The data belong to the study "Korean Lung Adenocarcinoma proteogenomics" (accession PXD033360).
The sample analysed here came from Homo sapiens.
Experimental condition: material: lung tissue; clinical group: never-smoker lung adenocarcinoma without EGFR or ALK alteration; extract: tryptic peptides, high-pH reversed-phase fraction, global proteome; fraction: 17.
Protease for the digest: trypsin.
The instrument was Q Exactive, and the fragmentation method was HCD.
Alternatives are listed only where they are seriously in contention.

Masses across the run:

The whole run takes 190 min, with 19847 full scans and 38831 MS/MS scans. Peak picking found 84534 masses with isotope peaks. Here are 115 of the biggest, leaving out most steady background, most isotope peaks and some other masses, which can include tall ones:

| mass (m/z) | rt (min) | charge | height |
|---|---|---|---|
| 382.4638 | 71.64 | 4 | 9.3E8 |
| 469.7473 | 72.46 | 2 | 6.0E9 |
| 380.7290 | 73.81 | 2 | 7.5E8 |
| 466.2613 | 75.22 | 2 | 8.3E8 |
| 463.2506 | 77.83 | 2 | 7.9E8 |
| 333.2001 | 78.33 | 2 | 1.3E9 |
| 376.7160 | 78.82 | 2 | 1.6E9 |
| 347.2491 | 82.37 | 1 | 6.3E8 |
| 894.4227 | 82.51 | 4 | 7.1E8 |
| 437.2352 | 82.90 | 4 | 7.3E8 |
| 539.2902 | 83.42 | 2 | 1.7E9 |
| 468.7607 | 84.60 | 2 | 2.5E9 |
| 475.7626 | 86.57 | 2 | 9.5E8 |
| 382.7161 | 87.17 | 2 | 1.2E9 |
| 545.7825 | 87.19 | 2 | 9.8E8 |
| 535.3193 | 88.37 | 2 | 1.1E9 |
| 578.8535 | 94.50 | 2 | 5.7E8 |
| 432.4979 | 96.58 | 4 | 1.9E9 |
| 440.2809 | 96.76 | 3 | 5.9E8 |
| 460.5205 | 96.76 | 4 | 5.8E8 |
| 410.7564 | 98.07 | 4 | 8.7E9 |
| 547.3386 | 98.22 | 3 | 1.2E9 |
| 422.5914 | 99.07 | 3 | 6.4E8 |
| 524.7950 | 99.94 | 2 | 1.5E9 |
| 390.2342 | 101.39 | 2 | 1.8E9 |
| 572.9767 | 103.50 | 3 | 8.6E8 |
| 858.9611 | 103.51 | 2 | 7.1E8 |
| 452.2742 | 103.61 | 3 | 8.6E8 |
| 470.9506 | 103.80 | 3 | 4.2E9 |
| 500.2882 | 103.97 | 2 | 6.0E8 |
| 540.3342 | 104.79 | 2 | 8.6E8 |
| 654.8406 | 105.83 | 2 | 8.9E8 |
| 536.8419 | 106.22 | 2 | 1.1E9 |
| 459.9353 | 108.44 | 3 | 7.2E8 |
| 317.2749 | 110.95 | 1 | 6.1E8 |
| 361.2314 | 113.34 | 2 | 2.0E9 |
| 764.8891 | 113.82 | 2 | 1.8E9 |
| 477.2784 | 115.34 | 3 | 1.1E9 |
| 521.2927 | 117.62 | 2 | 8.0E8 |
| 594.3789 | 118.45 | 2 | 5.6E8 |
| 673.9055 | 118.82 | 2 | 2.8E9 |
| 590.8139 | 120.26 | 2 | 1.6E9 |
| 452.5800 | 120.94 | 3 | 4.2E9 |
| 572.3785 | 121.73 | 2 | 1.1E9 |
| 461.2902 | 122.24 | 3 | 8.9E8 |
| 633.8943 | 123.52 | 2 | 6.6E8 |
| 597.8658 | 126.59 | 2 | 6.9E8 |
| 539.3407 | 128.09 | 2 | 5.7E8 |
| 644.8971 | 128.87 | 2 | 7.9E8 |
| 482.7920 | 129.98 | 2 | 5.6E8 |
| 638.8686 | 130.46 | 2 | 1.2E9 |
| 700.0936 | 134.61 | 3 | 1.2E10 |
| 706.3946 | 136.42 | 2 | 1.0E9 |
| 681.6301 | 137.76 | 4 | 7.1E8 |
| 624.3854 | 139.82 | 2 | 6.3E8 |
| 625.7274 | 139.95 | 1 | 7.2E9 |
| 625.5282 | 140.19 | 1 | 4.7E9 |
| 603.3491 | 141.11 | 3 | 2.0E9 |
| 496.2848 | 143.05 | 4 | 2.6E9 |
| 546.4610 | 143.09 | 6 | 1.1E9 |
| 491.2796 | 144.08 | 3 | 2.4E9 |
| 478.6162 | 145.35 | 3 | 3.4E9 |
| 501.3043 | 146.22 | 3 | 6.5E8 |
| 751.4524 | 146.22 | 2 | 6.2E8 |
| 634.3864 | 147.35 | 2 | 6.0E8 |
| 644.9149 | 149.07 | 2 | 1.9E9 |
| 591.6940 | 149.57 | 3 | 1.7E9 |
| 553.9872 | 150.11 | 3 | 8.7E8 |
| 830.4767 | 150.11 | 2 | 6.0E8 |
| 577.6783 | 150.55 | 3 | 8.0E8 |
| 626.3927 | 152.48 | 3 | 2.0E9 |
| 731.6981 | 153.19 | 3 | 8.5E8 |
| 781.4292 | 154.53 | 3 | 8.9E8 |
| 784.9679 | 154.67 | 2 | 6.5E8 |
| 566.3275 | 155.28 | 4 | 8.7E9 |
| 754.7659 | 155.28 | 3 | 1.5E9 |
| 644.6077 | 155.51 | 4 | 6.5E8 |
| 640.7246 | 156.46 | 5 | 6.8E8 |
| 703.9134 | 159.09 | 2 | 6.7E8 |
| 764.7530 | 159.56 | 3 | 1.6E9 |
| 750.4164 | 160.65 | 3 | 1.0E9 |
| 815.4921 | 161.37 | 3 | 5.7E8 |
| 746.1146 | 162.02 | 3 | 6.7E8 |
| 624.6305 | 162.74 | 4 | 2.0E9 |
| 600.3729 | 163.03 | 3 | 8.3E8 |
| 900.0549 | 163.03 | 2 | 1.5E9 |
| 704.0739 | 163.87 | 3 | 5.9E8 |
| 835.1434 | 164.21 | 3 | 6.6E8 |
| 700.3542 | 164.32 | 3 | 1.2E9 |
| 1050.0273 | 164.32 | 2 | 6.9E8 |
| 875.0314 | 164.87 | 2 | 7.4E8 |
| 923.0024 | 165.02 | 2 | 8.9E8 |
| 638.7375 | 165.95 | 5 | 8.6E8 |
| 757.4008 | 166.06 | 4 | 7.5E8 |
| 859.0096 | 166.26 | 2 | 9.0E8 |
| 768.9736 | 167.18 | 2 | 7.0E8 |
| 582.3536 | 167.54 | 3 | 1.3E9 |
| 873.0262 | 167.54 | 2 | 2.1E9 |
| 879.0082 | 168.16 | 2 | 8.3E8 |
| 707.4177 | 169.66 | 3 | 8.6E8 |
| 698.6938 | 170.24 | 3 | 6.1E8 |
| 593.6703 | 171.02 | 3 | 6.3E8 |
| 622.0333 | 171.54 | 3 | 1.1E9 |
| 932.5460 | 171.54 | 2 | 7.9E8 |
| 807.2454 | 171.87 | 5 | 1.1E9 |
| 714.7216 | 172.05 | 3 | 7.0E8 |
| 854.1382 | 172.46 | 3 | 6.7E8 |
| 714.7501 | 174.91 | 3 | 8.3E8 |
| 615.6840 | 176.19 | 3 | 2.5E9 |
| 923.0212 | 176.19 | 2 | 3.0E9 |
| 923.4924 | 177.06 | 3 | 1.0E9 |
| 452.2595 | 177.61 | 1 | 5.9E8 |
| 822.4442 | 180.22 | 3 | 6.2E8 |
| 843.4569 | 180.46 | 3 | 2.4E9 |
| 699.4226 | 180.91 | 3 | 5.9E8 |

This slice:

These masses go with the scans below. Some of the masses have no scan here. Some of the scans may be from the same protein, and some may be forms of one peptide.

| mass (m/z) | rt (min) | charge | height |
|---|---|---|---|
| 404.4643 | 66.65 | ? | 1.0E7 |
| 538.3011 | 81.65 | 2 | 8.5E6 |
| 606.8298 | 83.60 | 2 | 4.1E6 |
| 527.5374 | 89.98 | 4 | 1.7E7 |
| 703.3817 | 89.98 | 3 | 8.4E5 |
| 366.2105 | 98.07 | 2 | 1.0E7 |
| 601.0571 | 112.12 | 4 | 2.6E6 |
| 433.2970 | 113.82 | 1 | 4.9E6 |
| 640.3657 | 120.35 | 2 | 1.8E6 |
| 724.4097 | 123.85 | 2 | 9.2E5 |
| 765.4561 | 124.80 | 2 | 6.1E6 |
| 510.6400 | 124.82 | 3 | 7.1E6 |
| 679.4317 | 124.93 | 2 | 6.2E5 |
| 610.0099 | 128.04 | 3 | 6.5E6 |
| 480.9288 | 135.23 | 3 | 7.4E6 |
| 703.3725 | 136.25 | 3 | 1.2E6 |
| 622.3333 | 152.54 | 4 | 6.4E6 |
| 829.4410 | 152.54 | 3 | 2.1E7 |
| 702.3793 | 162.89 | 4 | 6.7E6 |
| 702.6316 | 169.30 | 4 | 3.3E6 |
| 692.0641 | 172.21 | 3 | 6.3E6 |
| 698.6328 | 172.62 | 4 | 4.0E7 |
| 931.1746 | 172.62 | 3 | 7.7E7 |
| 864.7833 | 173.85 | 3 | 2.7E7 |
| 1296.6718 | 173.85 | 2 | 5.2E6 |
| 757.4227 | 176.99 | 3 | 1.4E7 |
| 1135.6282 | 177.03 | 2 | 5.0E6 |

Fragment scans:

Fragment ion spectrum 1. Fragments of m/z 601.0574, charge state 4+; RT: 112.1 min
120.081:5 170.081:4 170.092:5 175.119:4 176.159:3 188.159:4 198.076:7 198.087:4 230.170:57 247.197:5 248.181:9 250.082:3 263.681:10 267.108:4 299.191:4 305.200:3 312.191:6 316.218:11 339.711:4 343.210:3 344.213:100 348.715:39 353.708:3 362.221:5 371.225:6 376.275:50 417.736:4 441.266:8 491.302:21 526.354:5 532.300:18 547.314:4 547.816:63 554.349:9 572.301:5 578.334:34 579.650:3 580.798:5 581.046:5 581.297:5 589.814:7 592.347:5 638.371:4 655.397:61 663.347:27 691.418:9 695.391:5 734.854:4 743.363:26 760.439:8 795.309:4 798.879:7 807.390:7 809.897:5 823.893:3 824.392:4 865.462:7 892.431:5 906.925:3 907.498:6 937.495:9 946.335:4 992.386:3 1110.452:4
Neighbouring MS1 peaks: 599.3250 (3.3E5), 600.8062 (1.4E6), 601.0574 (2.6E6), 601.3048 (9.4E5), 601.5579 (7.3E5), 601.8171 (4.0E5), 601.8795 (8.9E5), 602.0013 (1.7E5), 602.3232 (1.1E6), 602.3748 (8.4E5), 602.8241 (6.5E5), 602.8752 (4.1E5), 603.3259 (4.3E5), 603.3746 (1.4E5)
Possible identities:
1) (+229.16)-NPIM(+15.99)SQC(+57.02)FDRSELSDK(+229.16) - 0.90
Source protein: Unconventional myosin-Ic (MYO1C, O00159)
Fragment assignments: 120.081 is imm. F, 230.170 is tag ion, 316.218 is a1+, 344.213 is b1+, 376.275 is y1+, 441.266 is b2+, 491.302 is y2+, 526.354 is a3+, 532.300 is y7++, 554.349 is b3+, 578.334 is y3+, 581.297 is y8-NH3++, 589.814 is y8++, 663.347 is y9++, 691.418 is y4+, 734.854 is y10-NH3++, 743.363 is y10++, 798.879 is y11-NH3++, 807.390 is y11++, 907.498 is y6+

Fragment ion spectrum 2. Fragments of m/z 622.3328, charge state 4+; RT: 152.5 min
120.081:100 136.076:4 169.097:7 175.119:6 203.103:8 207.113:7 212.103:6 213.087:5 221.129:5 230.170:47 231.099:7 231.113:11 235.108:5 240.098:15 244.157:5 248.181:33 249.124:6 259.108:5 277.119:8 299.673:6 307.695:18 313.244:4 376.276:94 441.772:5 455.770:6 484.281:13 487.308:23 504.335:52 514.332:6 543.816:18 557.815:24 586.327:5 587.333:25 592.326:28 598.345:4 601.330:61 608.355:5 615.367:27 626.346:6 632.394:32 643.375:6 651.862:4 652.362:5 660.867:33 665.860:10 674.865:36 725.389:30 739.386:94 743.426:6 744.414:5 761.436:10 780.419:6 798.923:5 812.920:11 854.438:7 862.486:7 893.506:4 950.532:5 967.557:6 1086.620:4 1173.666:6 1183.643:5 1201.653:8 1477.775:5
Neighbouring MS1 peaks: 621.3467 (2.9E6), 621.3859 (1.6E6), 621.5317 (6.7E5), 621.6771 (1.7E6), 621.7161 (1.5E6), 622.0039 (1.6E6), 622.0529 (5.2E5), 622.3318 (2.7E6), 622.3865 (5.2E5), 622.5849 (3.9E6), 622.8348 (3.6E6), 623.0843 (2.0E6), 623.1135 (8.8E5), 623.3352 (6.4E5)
Possible identities:
1) (+229.16)-QREPGLGFSFEFTEQQK(+229.16) - 0.99
Source protein: Medium-chain specific acyl-CoA dehydrogenase, mitochondrial (ACADM, P11310)
Fragment assignments: 120.081 is imm. F, 203.103 is int(TE-CO), 207.113 is int(FS-CO), 213.087 is int(TE-H2O), 221.129 is int(FT-CO), 230.170 is tag ion, 231.099 is int(TE), 231.113 is int(FT-H2O), 235.108 is int(FS), 244.157 is y2-NH3++, 249.124 is int(FT), 259.108 is int(FE-H2O), 277.119 is int(FE), 376.276 is y1+, 455.770 is b6++, 484.281 is b7++, 487.308 is y2-NH3+, 504.335 is y2+, 514.332 is b2+, 557.815 is b8++, 592.326 is b9-H2O++, 601.330 is b9++, 626.346 is b3-NH3+, 632.394 is y3+, 643.375 is b3+, 665.860 is b10-H2O++, 674.865 is b10++, 739.386 is b11++, 743.426 is y4-H2O+, 744.414 is y4-NH3+, 761.436 is y4+, 780.419 is b5-NH3+, 812.920 is b12++, 854.438 is b13-H2O++, 862.486 is y5+, 893.506 is b6-NH3+, 950.532 is b7-NH3+, 967.557 is b7+, 1173.666 is a9+, 1183.643 is b9-H2O+, 1201.653 is b9+, 1477.775 is b11+

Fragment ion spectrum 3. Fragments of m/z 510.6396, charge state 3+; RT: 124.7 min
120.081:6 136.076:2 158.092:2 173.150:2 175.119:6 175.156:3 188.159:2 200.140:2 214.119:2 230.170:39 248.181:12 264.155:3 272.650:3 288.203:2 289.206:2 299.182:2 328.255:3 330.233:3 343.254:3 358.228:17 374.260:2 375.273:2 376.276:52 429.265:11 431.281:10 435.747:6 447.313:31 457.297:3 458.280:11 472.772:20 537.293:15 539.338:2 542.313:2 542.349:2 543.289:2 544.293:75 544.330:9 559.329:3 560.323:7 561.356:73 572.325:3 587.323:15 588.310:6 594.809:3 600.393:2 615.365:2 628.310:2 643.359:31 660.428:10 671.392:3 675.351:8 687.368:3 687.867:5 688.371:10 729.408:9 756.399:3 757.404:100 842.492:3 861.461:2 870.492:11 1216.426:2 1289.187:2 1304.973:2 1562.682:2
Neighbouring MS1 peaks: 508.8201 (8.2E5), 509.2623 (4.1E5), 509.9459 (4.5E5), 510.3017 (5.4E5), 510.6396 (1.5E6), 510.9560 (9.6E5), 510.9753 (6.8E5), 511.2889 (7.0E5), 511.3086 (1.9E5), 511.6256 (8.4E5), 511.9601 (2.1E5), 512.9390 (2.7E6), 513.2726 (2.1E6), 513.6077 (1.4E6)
Possible identities:
1) (+229.16)-QADVNLVNAK(+229.16) - 0.99
Source protein: D-3-phosphoglycerate dehydrogenase (PHGDH, O43175)
Fragment assignments: 214.119 is int(VN), 230.170 is tag ion, 330.233 is a1+, 358.228 is b1+, 376.276 is y1+, 429.265 is b2+, 447.313 is y2+, 544.293 is b3+, 544.330 is y3-NH3+, 561.356 is y3+, 615.365 is a4+, 643.359 is b4+, 660.428 is y4+, 729.408 is a5+, 757.404 is b5+, 842.492 is a6+, 870.492 is b6+

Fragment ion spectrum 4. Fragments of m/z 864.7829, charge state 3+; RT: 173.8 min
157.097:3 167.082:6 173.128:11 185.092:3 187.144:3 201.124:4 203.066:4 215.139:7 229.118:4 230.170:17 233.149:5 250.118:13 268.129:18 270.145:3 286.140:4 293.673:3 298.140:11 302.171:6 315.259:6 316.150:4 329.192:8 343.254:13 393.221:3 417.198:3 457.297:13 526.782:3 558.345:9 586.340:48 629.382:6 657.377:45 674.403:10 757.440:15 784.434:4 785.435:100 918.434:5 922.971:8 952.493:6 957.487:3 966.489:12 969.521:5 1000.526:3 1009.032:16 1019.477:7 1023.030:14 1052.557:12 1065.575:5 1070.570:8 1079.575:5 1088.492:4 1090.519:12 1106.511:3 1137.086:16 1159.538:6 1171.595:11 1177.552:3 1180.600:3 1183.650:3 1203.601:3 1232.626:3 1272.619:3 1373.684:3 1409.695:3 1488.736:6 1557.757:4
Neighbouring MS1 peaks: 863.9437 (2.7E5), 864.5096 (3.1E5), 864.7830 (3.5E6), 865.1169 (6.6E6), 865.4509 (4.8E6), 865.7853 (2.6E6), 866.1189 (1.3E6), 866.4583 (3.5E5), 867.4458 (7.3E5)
Possible identities:
1) (+229.16)-LNEAQPSTIATSMRDSLIDSLT - 0.99
Source protein: Eukaryotic translation initiation factor 6 (EIF6, P56537)
Fragment assignments: 157.097 is int(PS-CO), 167.082 is int(PS-H2O), 173.128 is int(SL-CO), 185.092 is int(PS), 201.124 is int(SL), 203.066 is int(DS), 215.139 is y2-H2O+, 229.118 is int(ID), 230.170 is tag ion, 233.149 is y2+, 268.129 is int(PST-H2O), 286.140 is int(PST), 298.140 is int(DSL-H2O), 302.171 is y3-H2O+, 315.259 is a1+, 316.150 is int(DSL), 343.254 is b1+, 417.198 is y4-H2O+, 457.297 is b2+, 558.345 is a3+, 586.340 is b3+, 629.382 is a4+, 657.377 is b4+, 757.440 is a5+, 785.435 is b5+, 922.971 is b15++, 952.493 is b7-NH3+, 957.487 is b16-H2O++, 966.489 is b16++, 969.521 is b7+, 1023.030 is b17++, 1052.557 is b8-H2O+, 1070.570 is b8+, 1079.575 is b18++, 1137.086 is b19++, 1171.595 is b20-H2O++, 1180.600 is b20++, 1183.650 is b9+, 1409.695 is y13+

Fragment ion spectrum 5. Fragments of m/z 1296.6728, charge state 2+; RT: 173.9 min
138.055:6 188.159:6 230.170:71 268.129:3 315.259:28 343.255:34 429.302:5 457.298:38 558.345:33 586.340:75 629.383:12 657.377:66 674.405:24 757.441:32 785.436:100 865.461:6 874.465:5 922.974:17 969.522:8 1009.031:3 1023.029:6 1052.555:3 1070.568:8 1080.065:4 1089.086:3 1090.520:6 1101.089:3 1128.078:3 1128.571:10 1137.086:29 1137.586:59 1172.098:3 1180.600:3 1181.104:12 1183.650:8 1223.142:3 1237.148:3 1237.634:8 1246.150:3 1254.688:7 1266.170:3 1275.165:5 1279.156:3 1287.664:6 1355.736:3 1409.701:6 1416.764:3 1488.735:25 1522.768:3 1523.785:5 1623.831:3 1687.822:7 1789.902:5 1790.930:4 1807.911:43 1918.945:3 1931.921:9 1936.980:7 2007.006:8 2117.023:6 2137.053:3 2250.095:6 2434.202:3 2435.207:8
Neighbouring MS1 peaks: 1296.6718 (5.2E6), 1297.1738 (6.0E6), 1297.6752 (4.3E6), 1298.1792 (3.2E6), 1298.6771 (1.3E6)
Same neutral mass as scan 4, in a different charge state and at about the same time. Recurring here: scan 4's b7+, b8+, b9+, b15++, b17++, b19++, b20++ and y13+.
Possible identities:
1) (+229.16)-LNEAQPSTIATSMRDSLIDSLT - 0.99
Source protein: Eukaryotic translation initiation factor 6 (EIF6, P56537)
Fragment assignments: 230.170 is tag ion, 315.259 is a1+, 343.255 is b1+, 429.302 is a2+, 457.298 is b2+, 558.345 is a3+, 586.340 is b3+, 629.383 is a4+, 657.377 is b4+, 757.441 is a5+, 785.436 is b5+, 865.461 is b14++, 922.974 is b15++, 969.522 is b7+, 1023.029 is b17++, 1052.555 is b8-H2O+, 1070.568 is b8+, 1128.078 is b19-H2O++, 1128.571 is b19-NH3++, 1137.086 is b19++, 1137.586 is b19++ isotope, 1172.098 is b20-NH3++, 1180.600 is b20++, 1183.650 is b9+, 1237.148 is b21++, 1254.688 is b10+, 1287.664 is precursor-H2O++, 1355.736 is b11+, 1409.701 is y13+, 1522.768 is y14+, 1623.831 is y15+, 1789.902 is y17-H2O+, 1807.911 is y17+, 1918.945 is y18-NH3+, 2007.006 is y19+, 2250.095 is y21+

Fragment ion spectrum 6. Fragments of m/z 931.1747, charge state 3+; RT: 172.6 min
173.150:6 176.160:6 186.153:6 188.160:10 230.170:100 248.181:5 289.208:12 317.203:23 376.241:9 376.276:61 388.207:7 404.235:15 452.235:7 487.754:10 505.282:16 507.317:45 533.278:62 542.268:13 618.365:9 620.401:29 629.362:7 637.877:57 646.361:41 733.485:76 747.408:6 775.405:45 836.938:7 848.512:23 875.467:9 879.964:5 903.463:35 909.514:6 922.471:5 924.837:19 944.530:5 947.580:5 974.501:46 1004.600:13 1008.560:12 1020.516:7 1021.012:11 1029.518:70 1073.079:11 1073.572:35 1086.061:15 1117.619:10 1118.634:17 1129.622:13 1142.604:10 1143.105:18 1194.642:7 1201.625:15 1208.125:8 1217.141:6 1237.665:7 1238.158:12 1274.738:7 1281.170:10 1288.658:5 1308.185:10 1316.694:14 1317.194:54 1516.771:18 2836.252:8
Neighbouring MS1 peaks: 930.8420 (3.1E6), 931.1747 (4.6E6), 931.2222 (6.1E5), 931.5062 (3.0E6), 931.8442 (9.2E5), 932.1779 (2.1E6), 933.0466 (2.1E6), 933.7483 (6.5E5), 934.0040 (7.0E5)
Possible identities:
1) (+229.16)-SSEIEQAVQSLDRNGVDLLMK(+229.16) isolated at M+1 - 0.99
Source protein: Actin-related protein 2/3 complex subunit 5-like protein (ARPC5L, Q9BPX5)
Fragment assignments: 230.170 is tag ion, 289.208 is a1+, 317.203 is b1+, 376.241 is a2+, 376.276 is y1+, 404.235 is b2+, 505.282 is a3+, 507.317 is y2+, 533.278 is b3+, 618.365 is a4+, 620.401 is y3+, 629.362 is y9-NH3++, 637.877 is y9++, 646.361 is b4+, 733.485 is y4+, 747.408 is a5+, 775.405 is b5+, 836.938 is b13++, 848.512 is y5+, 875.467 is a6+, 903.463 is b6+, 922.471 is b15++, 924.837 is precursor-H2O+++, 944.530 is y15++, 947.580 is y6+, 974.501 is b7+, 1004.600 is y7+, 1008.560 is y16++, 1020.516 is b17-H2O++, 1021.012 is b17-NH3++, 1029.518 is b17++, 1073.079 is y17++, 1073.572 is b8+, 1086.061 is b18++, 1129.622 is y18++, 1142.604 is b19++, 1143.105 is b19++ isotope, 1201.625 is b9+, 1208.125 is b20++, 1237.665 is y20++, 1238.158 is y20++ isotope, 1274.738 is y9+, 1288.658 is b10+, 1516.771 is b12+

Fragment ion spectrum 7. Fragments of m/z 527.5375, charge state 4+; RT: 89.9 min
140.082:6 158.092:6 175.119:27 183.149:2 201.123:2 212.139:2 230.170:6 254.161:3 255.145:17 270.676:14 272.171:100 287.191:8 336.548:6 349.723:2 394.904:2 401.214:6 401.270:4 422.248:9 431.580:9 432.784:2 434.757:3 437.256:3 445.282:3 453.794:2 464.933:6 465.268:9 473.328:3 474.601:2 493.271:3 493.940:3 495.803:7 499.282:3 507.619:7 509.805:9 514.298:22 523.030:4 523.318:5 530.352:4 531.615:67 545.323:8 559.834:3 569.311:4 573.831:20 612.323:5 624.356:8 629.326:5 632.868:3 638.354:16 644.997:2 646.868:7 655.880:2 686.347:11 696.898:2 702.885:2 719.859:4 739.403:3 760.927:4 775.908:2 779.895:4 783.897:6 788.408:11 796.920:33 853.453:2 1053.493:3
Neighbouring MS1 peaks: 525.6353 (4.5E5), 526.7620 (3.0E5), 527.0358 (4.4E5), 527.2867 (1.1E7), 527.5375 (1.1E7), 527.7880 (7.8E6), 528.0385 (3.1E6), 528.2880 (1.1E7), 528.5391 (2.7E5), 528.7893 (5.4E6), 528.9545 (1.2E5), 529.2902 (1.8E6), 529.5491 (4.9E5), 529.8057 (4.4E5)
Possible identities:
1) (+229.16)-GPRPIREAGEQGDIEPR isolated at M+1 - 0.99
Source protein: Ras GTPase-activating protein-binding protein 1 (G3BP1, Q13283)
Fragment assignments: 158.092 is y1-NH3+, 175.119 is y1+, 230.170 is tag ion, 254.161 is y2-H2O+, 255.145 is y2-NH3+, 270.676 is b3++, 272.171 is y2+, 287.191 is b1+, 401.214 is y3+, 431.580 is b10+++, 445.282 is b6-NH3++, 453.794 is b6++, 493.271 is b12+++, 509.805 is b7-NH3++, 514.298 is y4+, 523.030 is precursor-NH3++++, 523.318 is b3-NH3+, 531.615 is b13+++, 545.323 is b8-NH3++, 569.311 is b14+++, 573.831 is b9-NH3++, 612.323 is b15+++, 629.326 is y5+, 638.354 is b10-NH3++, 646.868 is b10++, 686.347 is y6+, 739.403 is b12++, 783.897 is y14++, 788.408 is b13-NH3++, 796.920 is b13++, 1053.493 is y10-H2O+

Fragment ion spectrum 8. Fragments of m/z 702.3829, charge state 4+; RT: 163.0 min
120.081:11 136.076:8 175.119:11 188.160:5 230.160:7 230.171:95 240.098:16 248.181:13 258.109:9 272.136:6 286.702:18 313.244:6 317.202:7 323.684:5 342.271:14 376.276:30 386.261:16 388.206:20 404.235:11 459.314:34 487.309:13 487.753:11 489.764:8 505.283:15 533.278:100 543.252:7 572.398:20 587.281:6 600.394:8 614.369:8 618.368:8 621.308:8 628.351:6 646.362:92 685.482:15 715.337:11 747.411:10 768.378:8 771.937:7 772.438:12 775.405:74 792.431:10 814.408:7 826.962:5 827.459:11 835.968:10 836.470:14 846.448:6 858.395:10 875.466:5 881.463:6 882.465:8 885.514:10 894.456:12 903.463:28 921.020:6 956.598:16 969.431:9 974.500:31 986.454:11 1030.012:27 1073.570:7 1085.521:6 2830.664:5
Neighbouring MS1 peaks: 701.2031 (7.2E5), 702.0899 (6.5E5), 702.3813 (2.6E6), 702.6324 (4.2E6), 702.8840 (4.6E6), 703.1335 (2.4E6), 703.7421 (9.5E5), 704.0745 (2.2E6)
Possible identities:
1) (+229.16)-SSEIEQAVQSLDRNGVDLLM(+15.99)K(+229.16) - 0.90
Source protein: Actin-related protein 2/3 complex subunit 5-like protein (ARPC5L, Q9BPX5)
Fragment assignments: 230.171 is tag ion, 317.202 is b1+, 376.276 is y1+, 404.235 is b2+, 459.314 is y2-CH4SO+, 505.283 is a3+, 533.278 is b3+, 572.398 is y3-CH4SO+, 618.368 is a4+, 628.351 is b4-H2O+, 646.362 is b4+, 685.482 is y4-CH4SO+, 747.411 is a5+, 775.405 is b5+, 875.466 is a6+, 903.463 is b6+, 956.598 is y7-CH4SO+, 974.500 is b7+, 1073.570 is b8+

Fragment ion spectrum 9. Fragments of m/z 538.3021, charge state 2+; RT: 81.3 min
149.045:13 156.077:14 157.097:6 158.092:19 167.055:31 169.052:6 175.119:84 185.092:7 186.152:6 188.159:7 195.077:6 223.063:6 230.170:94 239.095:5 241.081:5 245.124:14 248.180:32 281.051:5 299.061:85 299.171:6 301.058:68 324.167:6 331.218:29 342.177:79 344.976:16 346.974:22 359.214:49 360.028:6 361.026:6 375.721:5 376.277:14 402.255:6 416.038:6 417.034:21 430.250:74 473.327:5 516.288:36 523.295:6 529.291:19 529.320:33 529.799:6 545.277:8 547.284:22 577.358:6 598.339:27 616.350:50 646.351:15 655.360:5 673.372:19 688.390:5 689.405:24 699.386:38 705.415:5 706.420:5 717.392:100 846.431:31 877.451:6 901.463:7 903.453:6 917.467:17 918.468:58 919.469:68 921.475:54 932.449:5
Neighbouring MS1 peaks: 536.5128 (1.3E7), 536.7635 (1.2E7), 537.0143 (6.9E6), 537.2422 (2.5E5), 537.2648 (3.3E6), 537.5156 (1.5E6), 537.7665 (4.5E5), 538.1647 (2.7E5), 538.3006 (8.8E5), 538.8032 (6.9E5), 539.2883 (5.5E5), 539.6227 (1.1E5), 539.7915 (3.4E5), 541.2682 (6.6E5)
Possible identities:
1) (+229.16)-EAVSTPSR - 0.99
Source protein: Coiled-coil domain-containing protein 50 (CCDC50, Q8IVM0)
Fragment assignments: 157.097 is int(PS-CO), 158.092 is y1-NH3+, 175.119 is y1+, 185.092 is int(PS), 230.170 is tag ion, 245.124 is y2-NH3+, 331.218 is a1+, 342.177 is y3-NH3+, 359.214 is b1+, 402.255 is a2+, 430.250 is b2+, 529.291 is precursor-H2O++, 529.320 is b3+, 547.284 is y5+, 598.339 is b4-H2O+, 616.350 is b4+, 646.351 is y6+, 689.405 is a5+, 699.386 is b5-H2O+, 717.392 is b5+

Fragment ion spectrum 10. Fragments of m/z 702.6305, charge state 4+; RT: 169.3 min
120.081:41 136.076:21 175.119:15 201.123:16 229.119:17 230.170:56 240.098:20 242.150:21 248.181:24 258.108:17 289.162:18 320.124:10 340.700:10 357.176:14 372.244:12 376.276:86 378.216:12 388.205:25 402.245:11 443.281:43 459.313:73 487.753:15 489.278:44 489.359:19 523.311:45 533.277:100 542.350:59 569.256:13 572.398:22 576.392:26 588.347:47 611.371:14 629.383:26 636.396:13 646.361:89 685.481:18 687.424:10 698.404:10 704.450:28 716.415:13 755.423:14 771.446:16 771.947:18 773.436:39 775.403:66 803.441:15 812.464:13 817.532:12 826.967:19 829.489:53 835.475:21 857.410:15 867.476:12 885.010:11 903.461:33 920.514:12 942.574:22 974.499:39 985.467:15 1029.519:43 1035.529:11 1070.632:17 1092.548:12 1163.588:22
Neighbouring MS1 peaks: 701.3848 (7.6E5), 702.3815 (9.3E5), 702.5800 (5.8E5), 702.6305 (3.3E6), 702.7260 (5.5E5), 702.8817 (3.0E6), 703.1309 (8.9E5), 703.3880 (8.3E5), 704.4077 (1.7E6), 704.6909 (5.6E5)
Possible identities:
1) (+229.16)-SSEIEQAVQSLDRNGVDLLM(+15.99)K(+229.16) isolated at M+1 - 0.99
Source protein: Actin-related protein 2/3 complex subunit 5-like protein (ARPC5L, Q9BPX5)
Fragment assignments: 230.170 is tag ion, 376.276 is y1+, 459.313 is y2-CH4SO+, 523.311 is y2+, 533.277 is b3+, 572.398 is y3-CH4SO+, 636.396 is y3+, 646.361 is b4+, 685.481 is y4-CH4SO+, 771.446 is y12-CH4SO++, 771.947 is y12-CH4SO++ isotope, 775.403 is b5+, 803.441 is y12++, 835.475 is y13-CH4SO++, 867.476 is y13++, 903.461 is b6+, 974.499 is b7+, 1029.519 is b17++

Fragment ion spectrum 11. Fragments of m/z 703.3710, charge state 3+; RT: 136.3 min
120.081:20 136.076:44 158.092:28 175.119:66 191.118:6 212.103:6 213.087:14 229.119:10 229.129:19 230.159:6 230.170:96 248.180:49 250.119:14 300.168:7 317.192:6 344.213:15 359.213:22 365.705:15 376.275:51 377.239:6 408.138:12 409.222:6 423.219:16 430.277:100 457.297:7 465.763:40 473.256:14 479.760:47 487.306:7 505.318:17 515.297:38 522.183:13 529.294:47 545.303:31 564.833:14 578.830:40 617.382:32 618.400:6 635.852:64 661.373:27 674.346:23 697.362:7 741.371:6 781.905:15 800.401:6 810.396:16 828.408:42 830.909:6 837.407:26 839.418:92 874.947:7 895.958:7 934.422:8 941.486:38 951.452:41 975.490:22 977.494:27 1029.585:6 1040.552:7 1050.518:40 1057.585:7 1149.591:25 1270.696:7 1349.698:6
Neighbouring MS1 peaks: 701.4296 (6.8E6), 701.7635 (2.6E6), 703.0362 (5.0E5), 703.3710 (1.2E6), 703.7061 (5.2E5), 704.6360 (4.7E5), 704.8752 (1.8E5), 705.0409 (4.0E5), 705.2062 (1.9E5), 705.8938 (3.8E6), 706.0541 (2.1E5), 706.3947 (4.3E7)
Possible identities:
1) (+229.16)-ENRESLVVNYEDLAAR isolated at M+1 - 0.99
Source protein: DNA replication licensing factor MCM2 (MCM2, P49736)
Fragment assignments: 136.076 is imm. Y, 158.092 is y1-NH3+, 175.119 is y1+, 229.119 is int(DL), 229.129 is y2-NH3+, 230.170 is tag ion, 300.168 is y3-NH3+, 317.192 is y3+, 359.213 is b1+, 408.138 is int(YED), 423.219 is b5++, 430.277 is y4+, 473.256 is b2+, 479.760 is b6++, 522.183 is int(NYED), 529.294 is b7++, 545.303 is y5+, 578.830 is b8++, 635.852 is b9++, 674.346 is y6+, 697.362 is precursor-NH3+++, 741.371 is b4-NH3+, 781.905 is b11++, 828.408 is b5-NH3+, 830.909 is b12-NH3++, 837.407 is y7+, 839.418 is b12++, 874.947 is y15++, 895.958 is b13++, 934.422 is y8-NH3+, 941.486 is b6-NH3+, 951.452 is y8+, 1029.585 is a7+, 1040.552 is b7-NH3+, 1050.518 is y9+, 1057.585 is b7+, 1149.591 is y10+, 1270.696 is b9+, 1349.698 is y12+

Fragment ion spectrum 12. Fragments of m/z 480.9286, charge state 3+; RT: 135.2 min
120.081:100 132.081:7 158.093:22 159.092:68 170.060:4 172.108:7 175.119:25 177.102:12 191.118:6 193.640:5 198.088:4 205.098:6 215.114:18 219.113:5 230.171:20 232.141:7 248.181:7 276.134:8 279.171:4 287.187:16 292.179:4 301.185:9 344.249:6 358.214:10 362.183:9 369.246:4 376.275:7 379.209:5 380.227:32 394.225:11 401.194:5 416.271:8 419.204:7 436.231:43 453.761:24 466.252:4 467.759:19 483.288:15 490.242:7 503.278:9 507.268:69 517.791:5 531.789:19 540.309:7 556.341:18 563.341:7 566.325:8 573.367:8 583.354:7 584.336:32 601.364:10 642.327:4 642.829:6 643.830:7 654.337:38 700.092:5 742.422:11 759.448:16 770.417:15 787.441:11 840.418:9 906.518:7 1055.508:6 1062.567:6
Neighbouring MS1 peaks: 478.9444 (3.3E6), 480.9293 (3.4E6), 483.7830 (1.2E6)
Possible identities:
1) (+229.16)-RGGTWFAGFGR - 0.99
Source protein: NADH dehydrogenase [ubiquinone] flavoprotein 1, mitochondrial (NDUFV1, P49821)
Fragment assignments: 120.081 is imm. F, 158.093 is y1-NH3+, 159.092 is imm. W, 175.119 is y1+, 177.102 is int(GF-CO), 191.118 is int(FA-CO), 193.640 is b1++, 205.098 is int(GF), 215.114 is y2-NH3+, 219.113 is int(FA), 230.171 is tag ion, 232.141 is y2+, 276.134 is int(FAG), 292.179 is b4-H2O++, 301.185 is b4++, 362.183 is y3-NH3+, 379.209 is y3+, 394.225 is b5++, 419.204 is y4-NH3+, 436.231 is y4+, 467.759 is b6++, 483.288 is b3-NH3+, 490.242 is y5-NH3+, 503.278 is b7++, 507.268 is y5+, 531.789 is b8++, 573.367 is a4+, 583.354 is b4-H2O+, 584.336 is b4-NH3+, 601.364 is b4+, 654.337 is y6+, 759.448 is a5+, 770.417 is b5-NH3+, 787.441 is b5+, 840.418 is y7+, 1055.508 is y10+, 1062.567 is b8+

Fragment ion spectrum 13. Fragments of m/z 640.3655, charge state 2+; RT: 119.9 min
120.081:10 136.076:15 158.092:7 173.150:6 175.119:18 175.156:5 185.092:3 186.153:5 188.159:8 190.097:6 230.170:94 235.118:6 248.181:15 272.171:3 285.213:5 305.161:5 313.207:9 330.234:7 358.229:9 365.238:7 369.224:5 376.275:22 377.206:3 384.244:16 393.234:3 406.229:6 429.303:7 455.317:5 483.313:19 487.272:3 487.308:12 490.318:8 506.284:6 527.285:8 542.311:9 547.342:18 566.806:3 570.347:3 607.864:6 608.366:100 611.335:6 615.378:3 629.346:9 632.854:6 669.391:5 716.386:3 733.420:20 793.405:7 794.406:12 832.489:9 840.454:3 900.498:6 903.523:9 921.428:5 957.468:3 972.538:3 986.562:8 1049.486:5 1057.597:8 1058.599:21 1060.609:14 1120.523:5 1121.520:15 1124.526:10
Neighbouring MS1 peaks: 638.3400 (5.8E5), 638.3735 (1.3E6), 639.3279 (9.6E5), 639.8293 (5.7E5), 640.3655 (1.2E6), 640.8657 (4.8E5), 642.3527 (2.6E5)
Possible identities:
1) (+229.16)-M(+15.99)AVWGNK(+229.16) - 0.90
Source protein: Glutathione S-transferase Mu 1 (GSTM1, P09488) (or a close relative)
Fragment assignments: 230.170 is tag ion, 376.275 is y1+, 377.206 is b1+, 384.244 is b2-CH4SO+, 483.313 is b3-CH4SO+, 490.318 is y2+, 547.342 is y3+, 608.366 is precursor-CH4SO++, 669.391 is b4-CH4SO+, 716.386 is y4-NH3+, 733.420 is y4+, 832.489 is y5+, 840.454 is b6-CH4SO+, 903.523 is y6+

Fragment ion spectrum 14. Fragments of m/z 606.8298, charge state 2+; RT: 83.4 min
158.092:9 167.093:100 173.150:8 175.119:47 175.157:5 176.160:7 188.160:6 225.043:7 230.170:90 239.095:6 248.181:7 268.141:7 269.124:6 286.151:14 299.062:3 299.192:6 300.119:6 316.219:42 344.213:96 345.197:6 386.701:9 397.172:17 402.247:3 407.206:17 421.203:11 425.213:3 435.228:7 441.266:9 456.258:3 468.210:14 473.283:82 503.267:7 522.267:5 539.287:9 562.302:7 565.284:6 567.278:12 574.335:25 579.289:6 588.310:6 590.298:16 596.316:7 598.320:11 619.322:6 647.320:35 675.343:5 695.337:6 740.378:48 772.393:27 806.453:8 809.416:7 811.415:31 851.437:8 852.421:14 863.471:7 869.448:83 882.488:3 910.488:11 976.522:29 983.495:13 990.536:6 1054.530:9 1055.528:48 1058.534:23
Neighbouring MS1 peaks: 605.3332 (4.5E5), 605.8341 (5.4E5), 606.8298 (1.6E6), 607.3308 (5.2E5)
Possible identities:
1) (+229.16)-NPPSDAVQR - 0.99
Source protein: Peripheral plasma membrane protein CASK (CASK, O14936)
Fragment assignments: 158.092 is y1-NH3+, 175.119 is y1+, 230.170 is tag ion, 286.151 is y2-NH3+, 300.119 is int(PSD), 316.219 is a1+, 344.213 is b1+, 386.701 is y7++, 397.172 is int(PPSD), 402.247 is y3+, 435.228 is y8++, 441.266 is b2+, 456.258 is y4-NH3+, 468.210 is int(PPSDA), 473.283 is y4+, 567.278 is int(PPSDAV), 588.310 is y5+, 598.320 is precursor-NH3++, 675.343 is y6+, 740.378 is b5+, 772.393 is y7+, 811.415 is b6+, 851.437 is y8-H2O+, 852.421 is y8-NH3+, 869.448 is y8+, 882.488 is a7+, 910.488 is b7+

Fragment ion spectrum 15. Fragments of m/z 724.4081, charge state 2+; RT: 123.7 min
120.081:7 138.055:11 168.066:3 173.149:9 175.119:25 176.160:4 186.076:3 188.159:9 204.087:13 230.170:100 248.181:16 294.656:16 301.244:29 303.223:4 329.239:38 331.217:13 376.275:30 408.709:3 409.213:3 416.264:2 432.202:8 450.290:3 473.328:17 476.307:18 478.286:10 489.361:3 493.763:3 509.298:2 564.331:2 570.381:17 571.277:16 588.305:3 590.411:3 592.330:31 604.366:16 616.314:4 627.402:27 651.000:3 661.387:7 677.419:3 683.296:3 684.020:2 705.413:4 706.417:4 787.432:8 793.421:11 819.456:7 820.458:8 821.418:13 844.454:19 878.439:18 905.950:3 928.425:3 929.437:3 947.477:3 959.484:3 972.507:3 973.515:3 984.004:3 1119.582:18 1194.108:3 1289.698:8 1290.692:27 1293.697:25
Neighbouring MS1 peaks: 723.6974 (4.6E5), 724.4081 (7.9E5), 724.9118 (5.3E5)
Possible identities:
1) (+229.16)-VFQGC(+57.02)GPPK(+229.16) - 0.99
Source protein: Glypican-4 (GPC4, O75487)
Fragment assignments: 120.081 is imm. F, 230.170 is tag ion, 301.244 is a1+, 329.239 is b1+, 376.275 is y1+, 473.328 is y2+, 476.307 is b2+, 570.381 is y3+, 604.366 is b3+, 627.402 is y4+, 661.387 is b4+, 787.432 is y5+, 793.421 is a5+, 821.418 is b5+, 844.454 is y6+, 878.439 is b6+, 972.507 is y7+, 973.515 is y7+ isotope, 1119.582 is y8+

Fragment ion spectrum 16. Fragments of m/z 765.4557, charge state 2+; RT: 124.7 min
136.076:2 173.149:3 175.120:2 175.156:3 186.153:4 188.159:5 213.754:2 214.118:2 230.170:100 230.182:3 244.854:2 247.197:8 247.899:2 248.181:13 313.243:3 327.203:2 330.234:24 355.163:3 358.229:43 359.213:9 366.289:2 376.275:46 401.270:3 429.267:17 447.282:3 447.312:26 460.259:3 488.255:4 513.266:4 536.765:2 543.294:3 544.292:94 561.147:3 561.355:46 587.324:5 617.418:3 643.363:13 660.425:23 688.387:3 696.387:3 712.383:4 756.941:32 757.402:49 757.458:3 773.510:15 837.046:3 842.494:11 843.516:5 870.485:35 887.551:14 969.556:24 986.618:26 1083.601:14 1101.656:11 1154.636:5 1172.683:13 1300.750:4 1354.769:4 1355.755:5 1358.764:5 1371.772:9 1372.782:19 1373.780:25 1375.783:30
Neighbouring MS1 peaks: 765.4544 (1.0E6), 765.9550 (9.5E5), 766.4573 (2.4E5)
Same neutral mass as scan 3, in a different charge state and at about the same time. The peaks in common include scan 3's b3+, b4+, b5+, b6+, y1+, y2+, y3+ and y4+.
Possible identities:
1) (+229.16)-QADVNLVNAK(+229.16) - 0.99
Source protein: D-3-phosphoglycerate dehydrogenase (PHGDH, O43175)
Fragment assignments: 214.118 is int(VN), 230.170 is tag ion, 327.203 is int(VNL), 330.234 is a1+, 358.229 is b1+, 376.275 is y1+, 401.270 is a2+, 429.267 is b2+, 447.312 is y2+, 544.292 is b3+, 561.355 is y3+, 643.363 is b4+, 660.425 is y4+, 756.941 is precursor-NH3++, 757.402 is b5+, 773.510 is y5+, 842.494 is a6+, 870.485 is b6+, 887.551 is y6+, 969.556 is b7+, 986.618 is y7+, 1083.601 is b8+, 1101.656 is y8+, 1154.636 is b9+, 1172.683 is y9+

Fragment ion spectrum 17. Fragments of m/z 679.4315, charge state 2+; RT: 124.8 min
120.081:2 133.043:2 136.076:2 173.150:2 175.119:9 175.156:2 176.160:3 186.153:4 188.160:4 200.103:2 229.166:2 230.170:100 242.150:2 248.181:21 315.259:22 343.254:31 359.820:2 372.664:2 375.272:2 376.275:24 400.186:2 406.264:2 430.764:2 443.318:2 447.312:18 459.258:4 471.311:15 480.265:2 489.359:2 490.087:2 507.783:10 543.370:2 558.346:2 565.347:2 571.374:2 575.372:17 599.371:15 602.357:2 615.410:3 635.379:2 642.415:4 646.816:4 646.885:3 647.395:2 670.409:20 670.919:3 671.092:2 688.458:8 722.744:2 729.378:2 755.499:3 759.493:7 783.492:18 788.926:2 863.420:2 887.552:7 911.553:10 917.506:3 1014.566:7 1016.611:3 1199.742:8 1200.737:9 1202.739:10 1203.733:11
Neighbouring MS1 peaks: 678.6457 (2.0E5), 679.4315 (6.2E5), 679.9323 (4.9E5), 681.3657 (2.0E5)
Possible identities:
1) (+229.16)-LQQAIQAK(+229.16) - 0.99
Source protein: Ataxin-1 (ATXN1, P54253)
Fragment assignments: 200.103 is int(QA), 230.170 is tag ion, 242.150 is int(IQ), 315.259 is a1+, 343.254 is b1+, 376.275 is y1+, 443.318 is a2+, 447.312 is y2+, 471.311 is b2+, 558.346 is y3-NH3+, 571.374 is a3+, 575.372 is y3+, 599.371 is b3+, 642.415 is a4+, 670.409 is b4+, 670.919 is precursor-NH3++, 688.458 is y4+, 755.499 is a5+, 759.493 is y5+, 783.492 is b5+, 887.552 is y6+, 911.553 is b6+

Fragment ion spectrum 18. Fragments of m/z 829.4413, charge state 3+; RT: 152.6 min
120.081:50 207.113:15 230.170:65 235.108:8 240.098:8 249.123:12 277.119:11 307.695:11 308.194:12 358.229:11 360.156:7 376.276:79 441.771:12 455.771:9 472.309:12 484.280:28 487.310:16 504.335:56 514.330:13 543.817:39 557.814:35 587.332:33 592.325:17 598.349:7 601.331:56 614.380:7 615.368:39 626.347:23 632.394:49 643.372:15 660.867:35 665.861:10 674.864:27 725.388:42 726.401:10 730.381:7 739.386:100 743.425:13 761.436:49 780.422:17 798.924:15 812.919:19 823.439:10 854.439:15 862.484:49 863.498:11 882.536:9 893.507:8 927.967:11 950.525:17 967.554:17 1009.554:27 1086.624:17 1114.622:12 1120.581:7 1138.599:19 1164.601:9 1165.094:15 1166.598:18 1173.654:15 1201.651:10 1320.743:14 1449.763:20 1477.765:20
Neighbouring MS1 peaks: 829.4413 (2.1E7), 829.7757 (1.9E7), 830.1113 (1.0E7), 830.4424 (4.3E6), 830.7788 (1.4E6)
The same neutral mass as scan 2, at another charge and at about the same time. Recurring here: that scan's b11+, b11++, b12++, y1+, y2+, y3+, y4+ and y5+.
Possible identities:
1) (+229.16)-QREPGLGFSFEFTEQQK(+229.16) - 0.99
Source protein: Medium-chain specific acyl-CoA dehydrogenase, mitochondrial (ACADM, P11310)
Fragment assignments: 120.081 is imm. F, 207.113 is int(FS-CO), 230.170 is tag ion, 235.108 is int(FS), 249.123 is int(FT), 277.119 is int(FE), 358.229 is b1+, 376.276 is y1+, 455.771 is b6++, 484.280 is b7++, 487.310 is y2-NH3+, 504.335 is y2+, 514.330 is b2+, 557.814 is b8++, 592.325 is b9-H2O++, 601.331 is b9++, 614.380 is y3-H2O+, 626.347 is b3-NH3+, 632.394 is y3+, 643.372 is b3+, 665.861 is b10-H2O++, 674.864 is b10++, 730.381 is b11-H2O++, 739.386 is b11++, 743.425 is y4-H2O+, 761.436 is y4+, 780.422 is b5-NH3+, 812.919 is b12++, 823.439 is precursor-H2O+++, 854.439 is b13-H2O++, 862.484 is y5+, 893.507 is b6-NH3+, 927.967 is b14++, 950.525 is b7-NH3+, 967.554 is b7+, 1009.554 is y6+, 1086.624 is a8+, 1114.622 is b8+, 1120.581 is y7-H2O+, 1138.599 is y7+, 1173.654 is a9+, 1201.651 is b9+, 1449.763 is a11+, 1477.765 is b11+

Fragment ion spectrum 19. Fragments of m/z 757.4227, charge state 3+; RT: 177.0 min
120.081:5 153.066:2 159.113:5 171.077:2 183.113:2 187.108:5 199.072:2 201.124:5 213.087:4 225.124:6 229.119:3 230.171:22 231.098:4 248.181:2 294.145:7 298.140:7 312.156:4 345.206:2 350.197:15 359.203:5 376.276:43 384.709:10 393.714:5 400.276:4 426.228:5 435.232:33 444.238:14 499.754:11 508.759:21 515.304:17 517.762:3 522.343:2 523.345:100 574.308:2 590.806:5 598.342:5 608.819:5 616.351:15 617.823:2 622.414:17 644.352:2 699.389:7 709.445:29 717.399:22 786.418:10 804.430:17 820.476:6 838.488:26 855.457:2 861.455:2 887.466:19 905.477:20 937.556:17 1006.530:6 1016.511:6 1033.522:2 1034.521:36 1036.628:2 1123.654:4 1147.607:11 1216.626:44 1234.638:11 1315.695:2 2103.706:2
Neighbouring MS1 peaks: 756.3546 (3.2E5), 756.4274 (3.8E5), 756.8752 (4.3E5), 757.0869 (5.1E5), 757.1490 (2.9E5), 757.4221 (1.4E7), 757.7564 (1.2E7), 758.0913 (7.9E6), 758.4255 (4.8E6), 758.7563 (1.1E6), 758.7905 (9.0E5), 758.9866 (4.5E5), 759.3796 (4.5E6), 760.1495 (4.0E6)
Possible identities:
1) (+229.16)-GLDTTSTELSVVESVFK(+229.16) - 0.99
Source protein: Eukaryotic translation initiation factor 6 (EIF6, P56537)
Fragment assignments: 120.081 is imm. F, 159.113 is int(SV-CO), 183.113 is int(LS-H2O), 187.108 is int(SV), 201.124 is int(LS), 213.087 is int(TE-H2O), 229.119 is int(LD), 230.171 is tag ion, 231.098 is int(TE), 376.276 is y1+, 400.276 is b2+, 515.304 is b3+, 523.345 is y2+, 598.342 is b4-H2O+, 616.351 is b4+, 622.414 is y3+, 699.389 is b5-H2O+, 709.445 is y4+, 717.399 is b5+, 786.418 is b6-H2O+, 804.430 is b6+, 820.476 is y5-H2O+, 838.488 is y5+, 887.466 is b7-H2O+, 905.477 is b7+, 937.556 is y6+, 1006.530 is a8+, 1016.511 is b8-H2O+, 1034.521 is b8+, 1036.628 is y7+, 1123.654 is y8+, 1147.607 is b9+, 1216.626 is b10-H2O+, 1234.638 is b10+, 1315.695 is b11-H2O+

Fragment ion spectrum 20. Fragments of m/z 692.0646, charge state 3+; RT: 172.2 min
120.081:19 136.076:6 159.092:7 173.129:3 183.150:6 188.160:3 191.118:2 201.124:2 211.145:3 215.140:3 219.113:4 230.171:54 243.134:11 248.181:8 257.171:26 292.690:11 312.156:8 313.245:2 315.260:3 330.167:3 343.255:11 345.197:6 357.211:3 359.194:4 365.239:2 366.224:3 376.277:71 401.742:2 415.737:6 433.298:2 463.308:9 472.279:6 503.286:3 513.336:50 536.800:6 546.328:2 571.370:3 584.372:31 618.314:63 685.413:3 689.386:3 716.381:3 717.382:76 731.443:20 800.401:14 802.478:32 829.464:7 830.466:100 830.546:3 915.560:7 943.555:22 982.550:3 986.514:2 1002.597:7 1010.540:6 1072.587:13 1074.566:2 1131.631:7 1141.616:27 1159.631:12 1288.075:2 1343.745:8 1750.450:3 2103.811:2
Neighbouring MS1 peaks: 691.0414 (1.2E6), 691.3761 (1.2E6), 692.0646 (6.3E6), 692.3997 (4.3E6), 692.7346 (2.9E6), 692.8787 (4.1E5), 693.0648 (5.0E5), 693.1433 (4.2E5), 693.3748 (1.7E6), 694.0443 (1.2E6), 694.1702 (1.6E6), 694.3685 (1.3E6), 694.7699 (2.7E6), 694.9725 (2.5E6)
Possible identities:
1) (+229.16)-LC(+57.02)DVLIESIAFAHK(+229.16) - 0.99
Source protein: Terminal uridylyltransferase 7 (TUT7, Q5VYS8)
Fragment assignments: 120.081 is imm. F, 173.129 is int(SI-CO), 191.118 is int(AF-CO), 201.124 is int(SI), 215.140 is int(IE-CO), 219.113 is int(AF), 230.171 is tag ion, 243.134 is int(IE), 257.171 is y2++, 292.690 is y3++, 312.156 is int(IES-H2O), 315.260 is a1+, 330.167 is int(IES), 343.255 is b1+, 366.224 is y4++, 376.277 is y1+, 401.742 is y5++, 503.286 is b2+, 513.336 is y2+, 584.372 is y3+, 618.314 is b3+, 689.386 is a4+, 717.382 is b4+, 731.443 is y4+, 802.478 is y5+, 830.466 is b5+, 915.560 is y6+, 943.555 is b6+, 1002.597 is y7+, 1072.587 is b7+, 1131.631 is y8+, 1141.616 is b8-H2O+, 1159.631 is b8+, 1343.745 is b10+

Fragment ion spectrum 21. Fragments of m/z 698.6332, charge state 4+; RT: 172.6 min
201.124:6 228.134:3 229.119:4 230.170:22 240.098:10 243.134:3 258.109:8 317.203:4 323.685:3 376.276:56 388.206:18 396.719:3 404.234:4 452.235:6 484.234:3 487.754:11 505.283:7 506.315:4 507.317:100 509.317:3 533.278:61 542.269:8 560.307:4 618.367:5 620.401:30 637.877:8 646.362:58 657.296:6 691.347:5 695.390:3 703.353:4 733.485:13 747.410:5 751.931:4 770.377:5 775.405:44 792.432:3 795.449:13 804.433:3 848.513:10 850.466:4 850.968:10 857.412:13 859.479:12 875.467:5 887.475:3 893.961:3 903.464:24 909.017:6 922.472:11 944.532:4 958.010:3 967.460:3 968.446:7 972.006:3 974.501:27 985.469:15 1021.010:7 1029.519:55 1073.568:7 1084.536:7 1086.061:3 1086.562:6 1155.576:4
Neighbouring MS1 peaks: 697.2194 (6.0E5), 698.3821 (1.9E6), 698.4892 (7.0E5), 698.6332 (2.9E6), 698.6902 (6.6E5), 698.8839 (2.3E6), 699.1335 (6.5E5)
Possible identities:
1) (+229.16)-SSEIEQAVQSLDRNGVDLLMK(+229.16) isolated at M+1 - 0.99
Source protein: Actin-related protein 2/3 complex subunit 5-like protein (ARPC5L, Q9BPX5)
Fragment assignments: 201.124 is int(SL), 228.134 is int(VQ), 229.119 is int(LD), 230.170 is tag ion, 240.098 is int(EQ-H2O), 243.134 is int(EI), 258.109 is int(EQ), 317.203 is b1+, 376.276 is y1+, 404.234 is b2+, 505.283 is a3+, 507.317 is y2+, 533.278 is b3+, 618.367 is a4+, 620.401 is y3+, 637.877 is y9++, 646.362 is b4+, 695.390 is y10++, 733.485 is y4+, 747.410 is a5+, 751.931 is y11++, 775.405 is b5+, 795.449 is y12++, 848.513 is y5+, 850.466 is y13-H2O++, 850.968 is y13-NH3++, 859.479 is y13++, 875.467 is a6+, 893.961 is b14++, 903.464 is b6+, 909.017 is y14++, 922.472 is b15++, 944.532 is y15++, 972.006 is b16++, 974.501 is b7+, 1021.010 is b17-NH3++, 1029.519 is b17++, 1073.568 is b8+, 1086.061 is b18++, 1086.562 is b18++ isotope

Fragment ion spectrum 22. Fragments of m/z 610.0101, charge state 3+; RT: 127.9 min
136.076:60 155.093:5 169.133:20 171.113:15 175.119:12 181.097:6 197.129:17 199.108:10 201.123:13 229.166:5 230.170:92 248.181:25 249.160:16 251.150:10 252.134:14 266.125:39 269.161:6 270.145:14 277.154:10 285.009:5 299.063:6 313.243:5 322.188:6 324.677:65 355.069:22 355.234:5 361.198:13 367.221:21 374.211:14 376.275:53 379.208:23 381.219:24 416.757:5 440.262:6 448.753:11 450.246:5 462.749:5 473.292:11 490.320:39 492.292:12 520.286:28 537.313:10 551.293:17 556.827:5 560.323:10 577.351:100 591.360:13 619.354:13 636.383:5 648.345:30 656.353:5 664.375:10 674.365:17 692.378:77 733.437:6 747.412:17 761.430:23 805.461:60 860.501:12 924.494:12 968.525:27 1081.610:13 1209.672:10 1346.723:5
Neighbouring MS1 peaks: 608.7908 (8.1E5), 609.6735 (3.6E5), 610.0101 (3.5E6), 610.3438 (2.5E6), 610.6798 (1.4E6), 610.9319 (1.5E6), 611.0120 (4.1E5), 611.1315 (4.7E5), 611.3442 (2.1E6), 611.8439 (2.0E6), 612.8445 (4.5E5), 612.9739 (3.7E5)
Possible identities:
1) VPTAIHQLYLDSNK(+229.16) - 0.99
Source protein: Prolargin (PRELP, P51888)
Fragment assignments: 136.076 is imm. Y, 169.133 is a2+, 171.113 is int(PT-CO), 181.097 is int(PT-H2O), 197.129 is b2+, 199.108 is int(PT), 230.170 is tag ion, 249.160 is int(LY-CO), 251.150 is int(IH), 252.134 is int(PTA-H2O), 266.125 is int(HQ), 270.145 is int(PTA), 277.154 is int(LY), 322.188 is int(AIH), 374.211 is b7++, 376.275 is y1+, 379.208 is int(IHQ), 450.246 is int(AIHQ), 473.292 is y2-NH3+, 490.320 is y2+, 492.292 is int(IHQL), 520.286 is int(PTAIH), 560.323 is y3-NH3+, 577.351 is y3+, 591.360 is a6+, 619.354 is b6+, 648.345 is int(PTAIHQ), 674.365 is y4-H2O+, 692.378 is y4+, 747.412 is b7+, 805.461 is y5+, 860.501 is b8+, 968.525 is y6+, 1081.610 is y7+, 1209.672 is y8+, 1346.723 is y9+

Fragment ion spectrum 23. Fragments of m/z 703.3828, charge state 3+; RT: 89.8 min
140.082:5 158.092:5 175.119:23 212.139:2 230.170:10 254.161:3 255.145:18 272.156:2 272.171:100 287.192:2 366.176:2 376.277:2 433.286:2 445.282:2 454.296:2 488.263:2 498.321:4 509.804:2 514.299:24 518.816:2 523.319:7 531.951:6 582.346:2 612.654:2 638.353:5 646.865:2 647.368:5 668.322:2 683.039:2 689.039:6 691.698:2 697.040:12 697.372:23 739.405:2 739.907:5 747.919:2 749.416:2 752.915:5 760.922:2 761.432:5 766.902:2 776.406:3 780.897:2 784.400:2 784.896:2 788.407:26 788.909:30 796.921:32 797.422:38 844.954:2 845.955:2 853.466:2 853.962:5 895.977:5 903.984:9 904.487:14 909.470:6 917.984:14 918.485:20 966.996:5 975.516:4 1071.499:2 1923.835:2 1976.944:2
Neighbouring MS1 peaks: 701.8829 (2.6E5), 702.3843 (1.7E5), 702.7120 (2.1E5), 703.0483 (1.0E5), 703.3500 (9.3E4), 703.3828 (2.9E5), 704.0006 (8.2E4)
Possible identities:
1) (+229.16)-GPRPIREAGEQGDIEPR isolated at M+2 - 0.99
Source protein: Ras GTPase-activating protein-binding protein 1 (G3BP1, Q13283)
Fragment assignments: 158.092 is y1-NH3+, 175.119 is y1+, 230.170 is tag ion, 254.161 is y2-H2O+, 255.145 is y2-NH3+, 272.171 is y2+, 287.192 is b1+, 445.282 is b6-NH3++, 509.804 is b7-NH3++, 514.299 is y4+, 523.319 is b3-NH3+, 582.346 is b9++, 638.353 is b10-NH3++, 646.865 is b10++, 647.368 is b10++ isotope, 697.040 is precursor-NH3+++, 697.372 is precursor-NH3+++ isotope, 739.405 is b12++, 739.907 is b12++ isotope, 788.407 is b13-NH3++, 788.909 is b13-NH3++ isotope, 796.921 is b13++, 797.422 is b13++ isotope, 844.954 is b14-NH3++, 853.466 is b14++, 853.962 is b14++ isotope, 909.470 is b15-NH3++, 917.984 is b15++, 918.485 is b15++ isotope, 1071.499 is y10+

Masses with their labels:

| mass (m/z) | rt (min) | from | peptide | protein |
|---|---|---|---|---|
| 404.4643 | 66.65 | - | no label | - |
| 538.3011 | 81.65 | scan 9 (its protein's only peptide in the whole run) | (+229.16)-EAVSTPSR | CCDC50 (rests on one peptide) |
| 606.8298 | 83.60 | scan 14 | (+229.16)-NPPSDAVQR | CASK |
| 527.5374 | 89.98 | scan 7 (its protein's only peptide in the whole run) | (+229.16)-GPRPIREAGEQGDIEPR isolated at M+1 | G3BP1 (rests on one peptide) |
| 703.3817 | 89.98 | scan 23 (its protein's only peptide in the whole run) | (+229.16)-GPRPIREAGEQGDIEPR isolated at M+2 | G3BP1 (rests on one peptide) |
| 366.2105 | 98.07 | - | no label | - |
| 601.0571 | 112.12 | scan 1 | (+229.16)-NPIM(+15.99)SQC(+57.02)FDRSELSDK(+229.16) | MYO1C |
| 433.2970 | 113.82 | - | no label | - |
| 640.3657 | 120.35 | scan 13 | (+229.16)-M(+15.99)AVWGNK(+229.16) | GSTM1 (or a close relative) |
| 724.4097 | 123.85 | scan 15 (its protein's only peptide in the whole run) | (+229.16)-VFQGC(+57.02)GPPK(+229.16) | GPC4 (rests on one peptide) |
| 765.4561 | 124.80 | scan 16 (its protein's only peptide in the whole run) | (+229.16)-QADVNLVNAK(+229.16) | PHGDH (rests on one peptide) |
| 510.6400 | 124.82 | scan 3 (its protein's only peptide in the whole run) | (+229.16)-QADVNLVNAK(+229.16) | PHGDH (rests on one peptide) |
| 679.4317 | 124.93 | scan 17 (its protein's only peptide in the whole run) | (+229.16)-LQQAIQAK(+229.16) | ATXN1 (rests on one peptide) |
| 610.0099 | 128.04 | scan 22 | VPTAIHQLYLDSNK(+229.16) | PRELP |
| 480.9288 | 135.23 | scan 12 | (+229.16)-RGGTWFAGFGR | NDUFV1 |
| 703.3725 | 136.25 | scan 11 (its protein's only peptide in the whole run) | (+229.16)-ENRESLVVNYEDLAAR isolated at M+1 | MCM2 (rests on one peptide) |
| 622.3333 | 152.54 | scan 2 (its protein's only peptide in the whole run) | (+229.16)-QREPGLGFSFEFTEQQK(+229.16) | ACADM (rests on one peptide) |
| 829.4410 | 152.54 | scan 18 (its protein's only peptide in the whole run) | (+229.16)-QREPGLGFSFEFTEQQK(+229.16) | ACADM (rests on one peptide) |
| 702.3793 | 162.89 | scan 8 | (+229.16)-SSEIEQAVQSLDRNGVDLLM(+15.99)K(+229.16) | ARPC5L |
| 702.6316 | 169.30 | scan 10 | (+229.16)-SSEIEQAVQSLDRNGVDLLM(+15.99)K(+229.16) isolated at M+1 | ARPC5L |
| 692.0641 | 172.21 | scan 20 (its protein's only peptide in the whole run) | (+229.16)-LC(+57.02)DVLIESIAFAHK(+229.16) | TUT7 (rests on one peptide) |
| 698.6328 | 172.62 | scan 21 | (+229.16)-SSEIEQAVQSLDRNGVDLLMK(+229.16) isolated at M+1 | ARPC5L |
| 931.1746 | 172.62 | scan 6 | (+229.16)-SSEIEQAVQSLDRNGVDLLMK(+229.16) isolated at M+1 | ARPC5L |
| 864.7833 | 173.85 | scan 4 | (+229.16)-LNEAQPSTIATSMRDSLIDSLT | EIF6 |
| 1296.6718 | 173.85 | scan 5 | (+229.16)-LNEAQPSTIATSMRDSLIDSLT | EIF6 |
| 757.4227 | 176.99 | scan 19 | (+229.16)-GLDTTSTELSVVESVFK(+229.16) | EIF6 |
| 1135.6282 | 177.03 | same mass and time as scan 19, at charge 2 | (+229.16)-GLDTTSTELSVVESVFK(+229.16) | EIF6 |

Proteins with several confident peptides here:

- Scans 4, 5 and 19: 2 peptides of Eukaryotic translation initiation factor 6 (EIF6, P56537). These scans cover residues 207-245 of its 245 residues.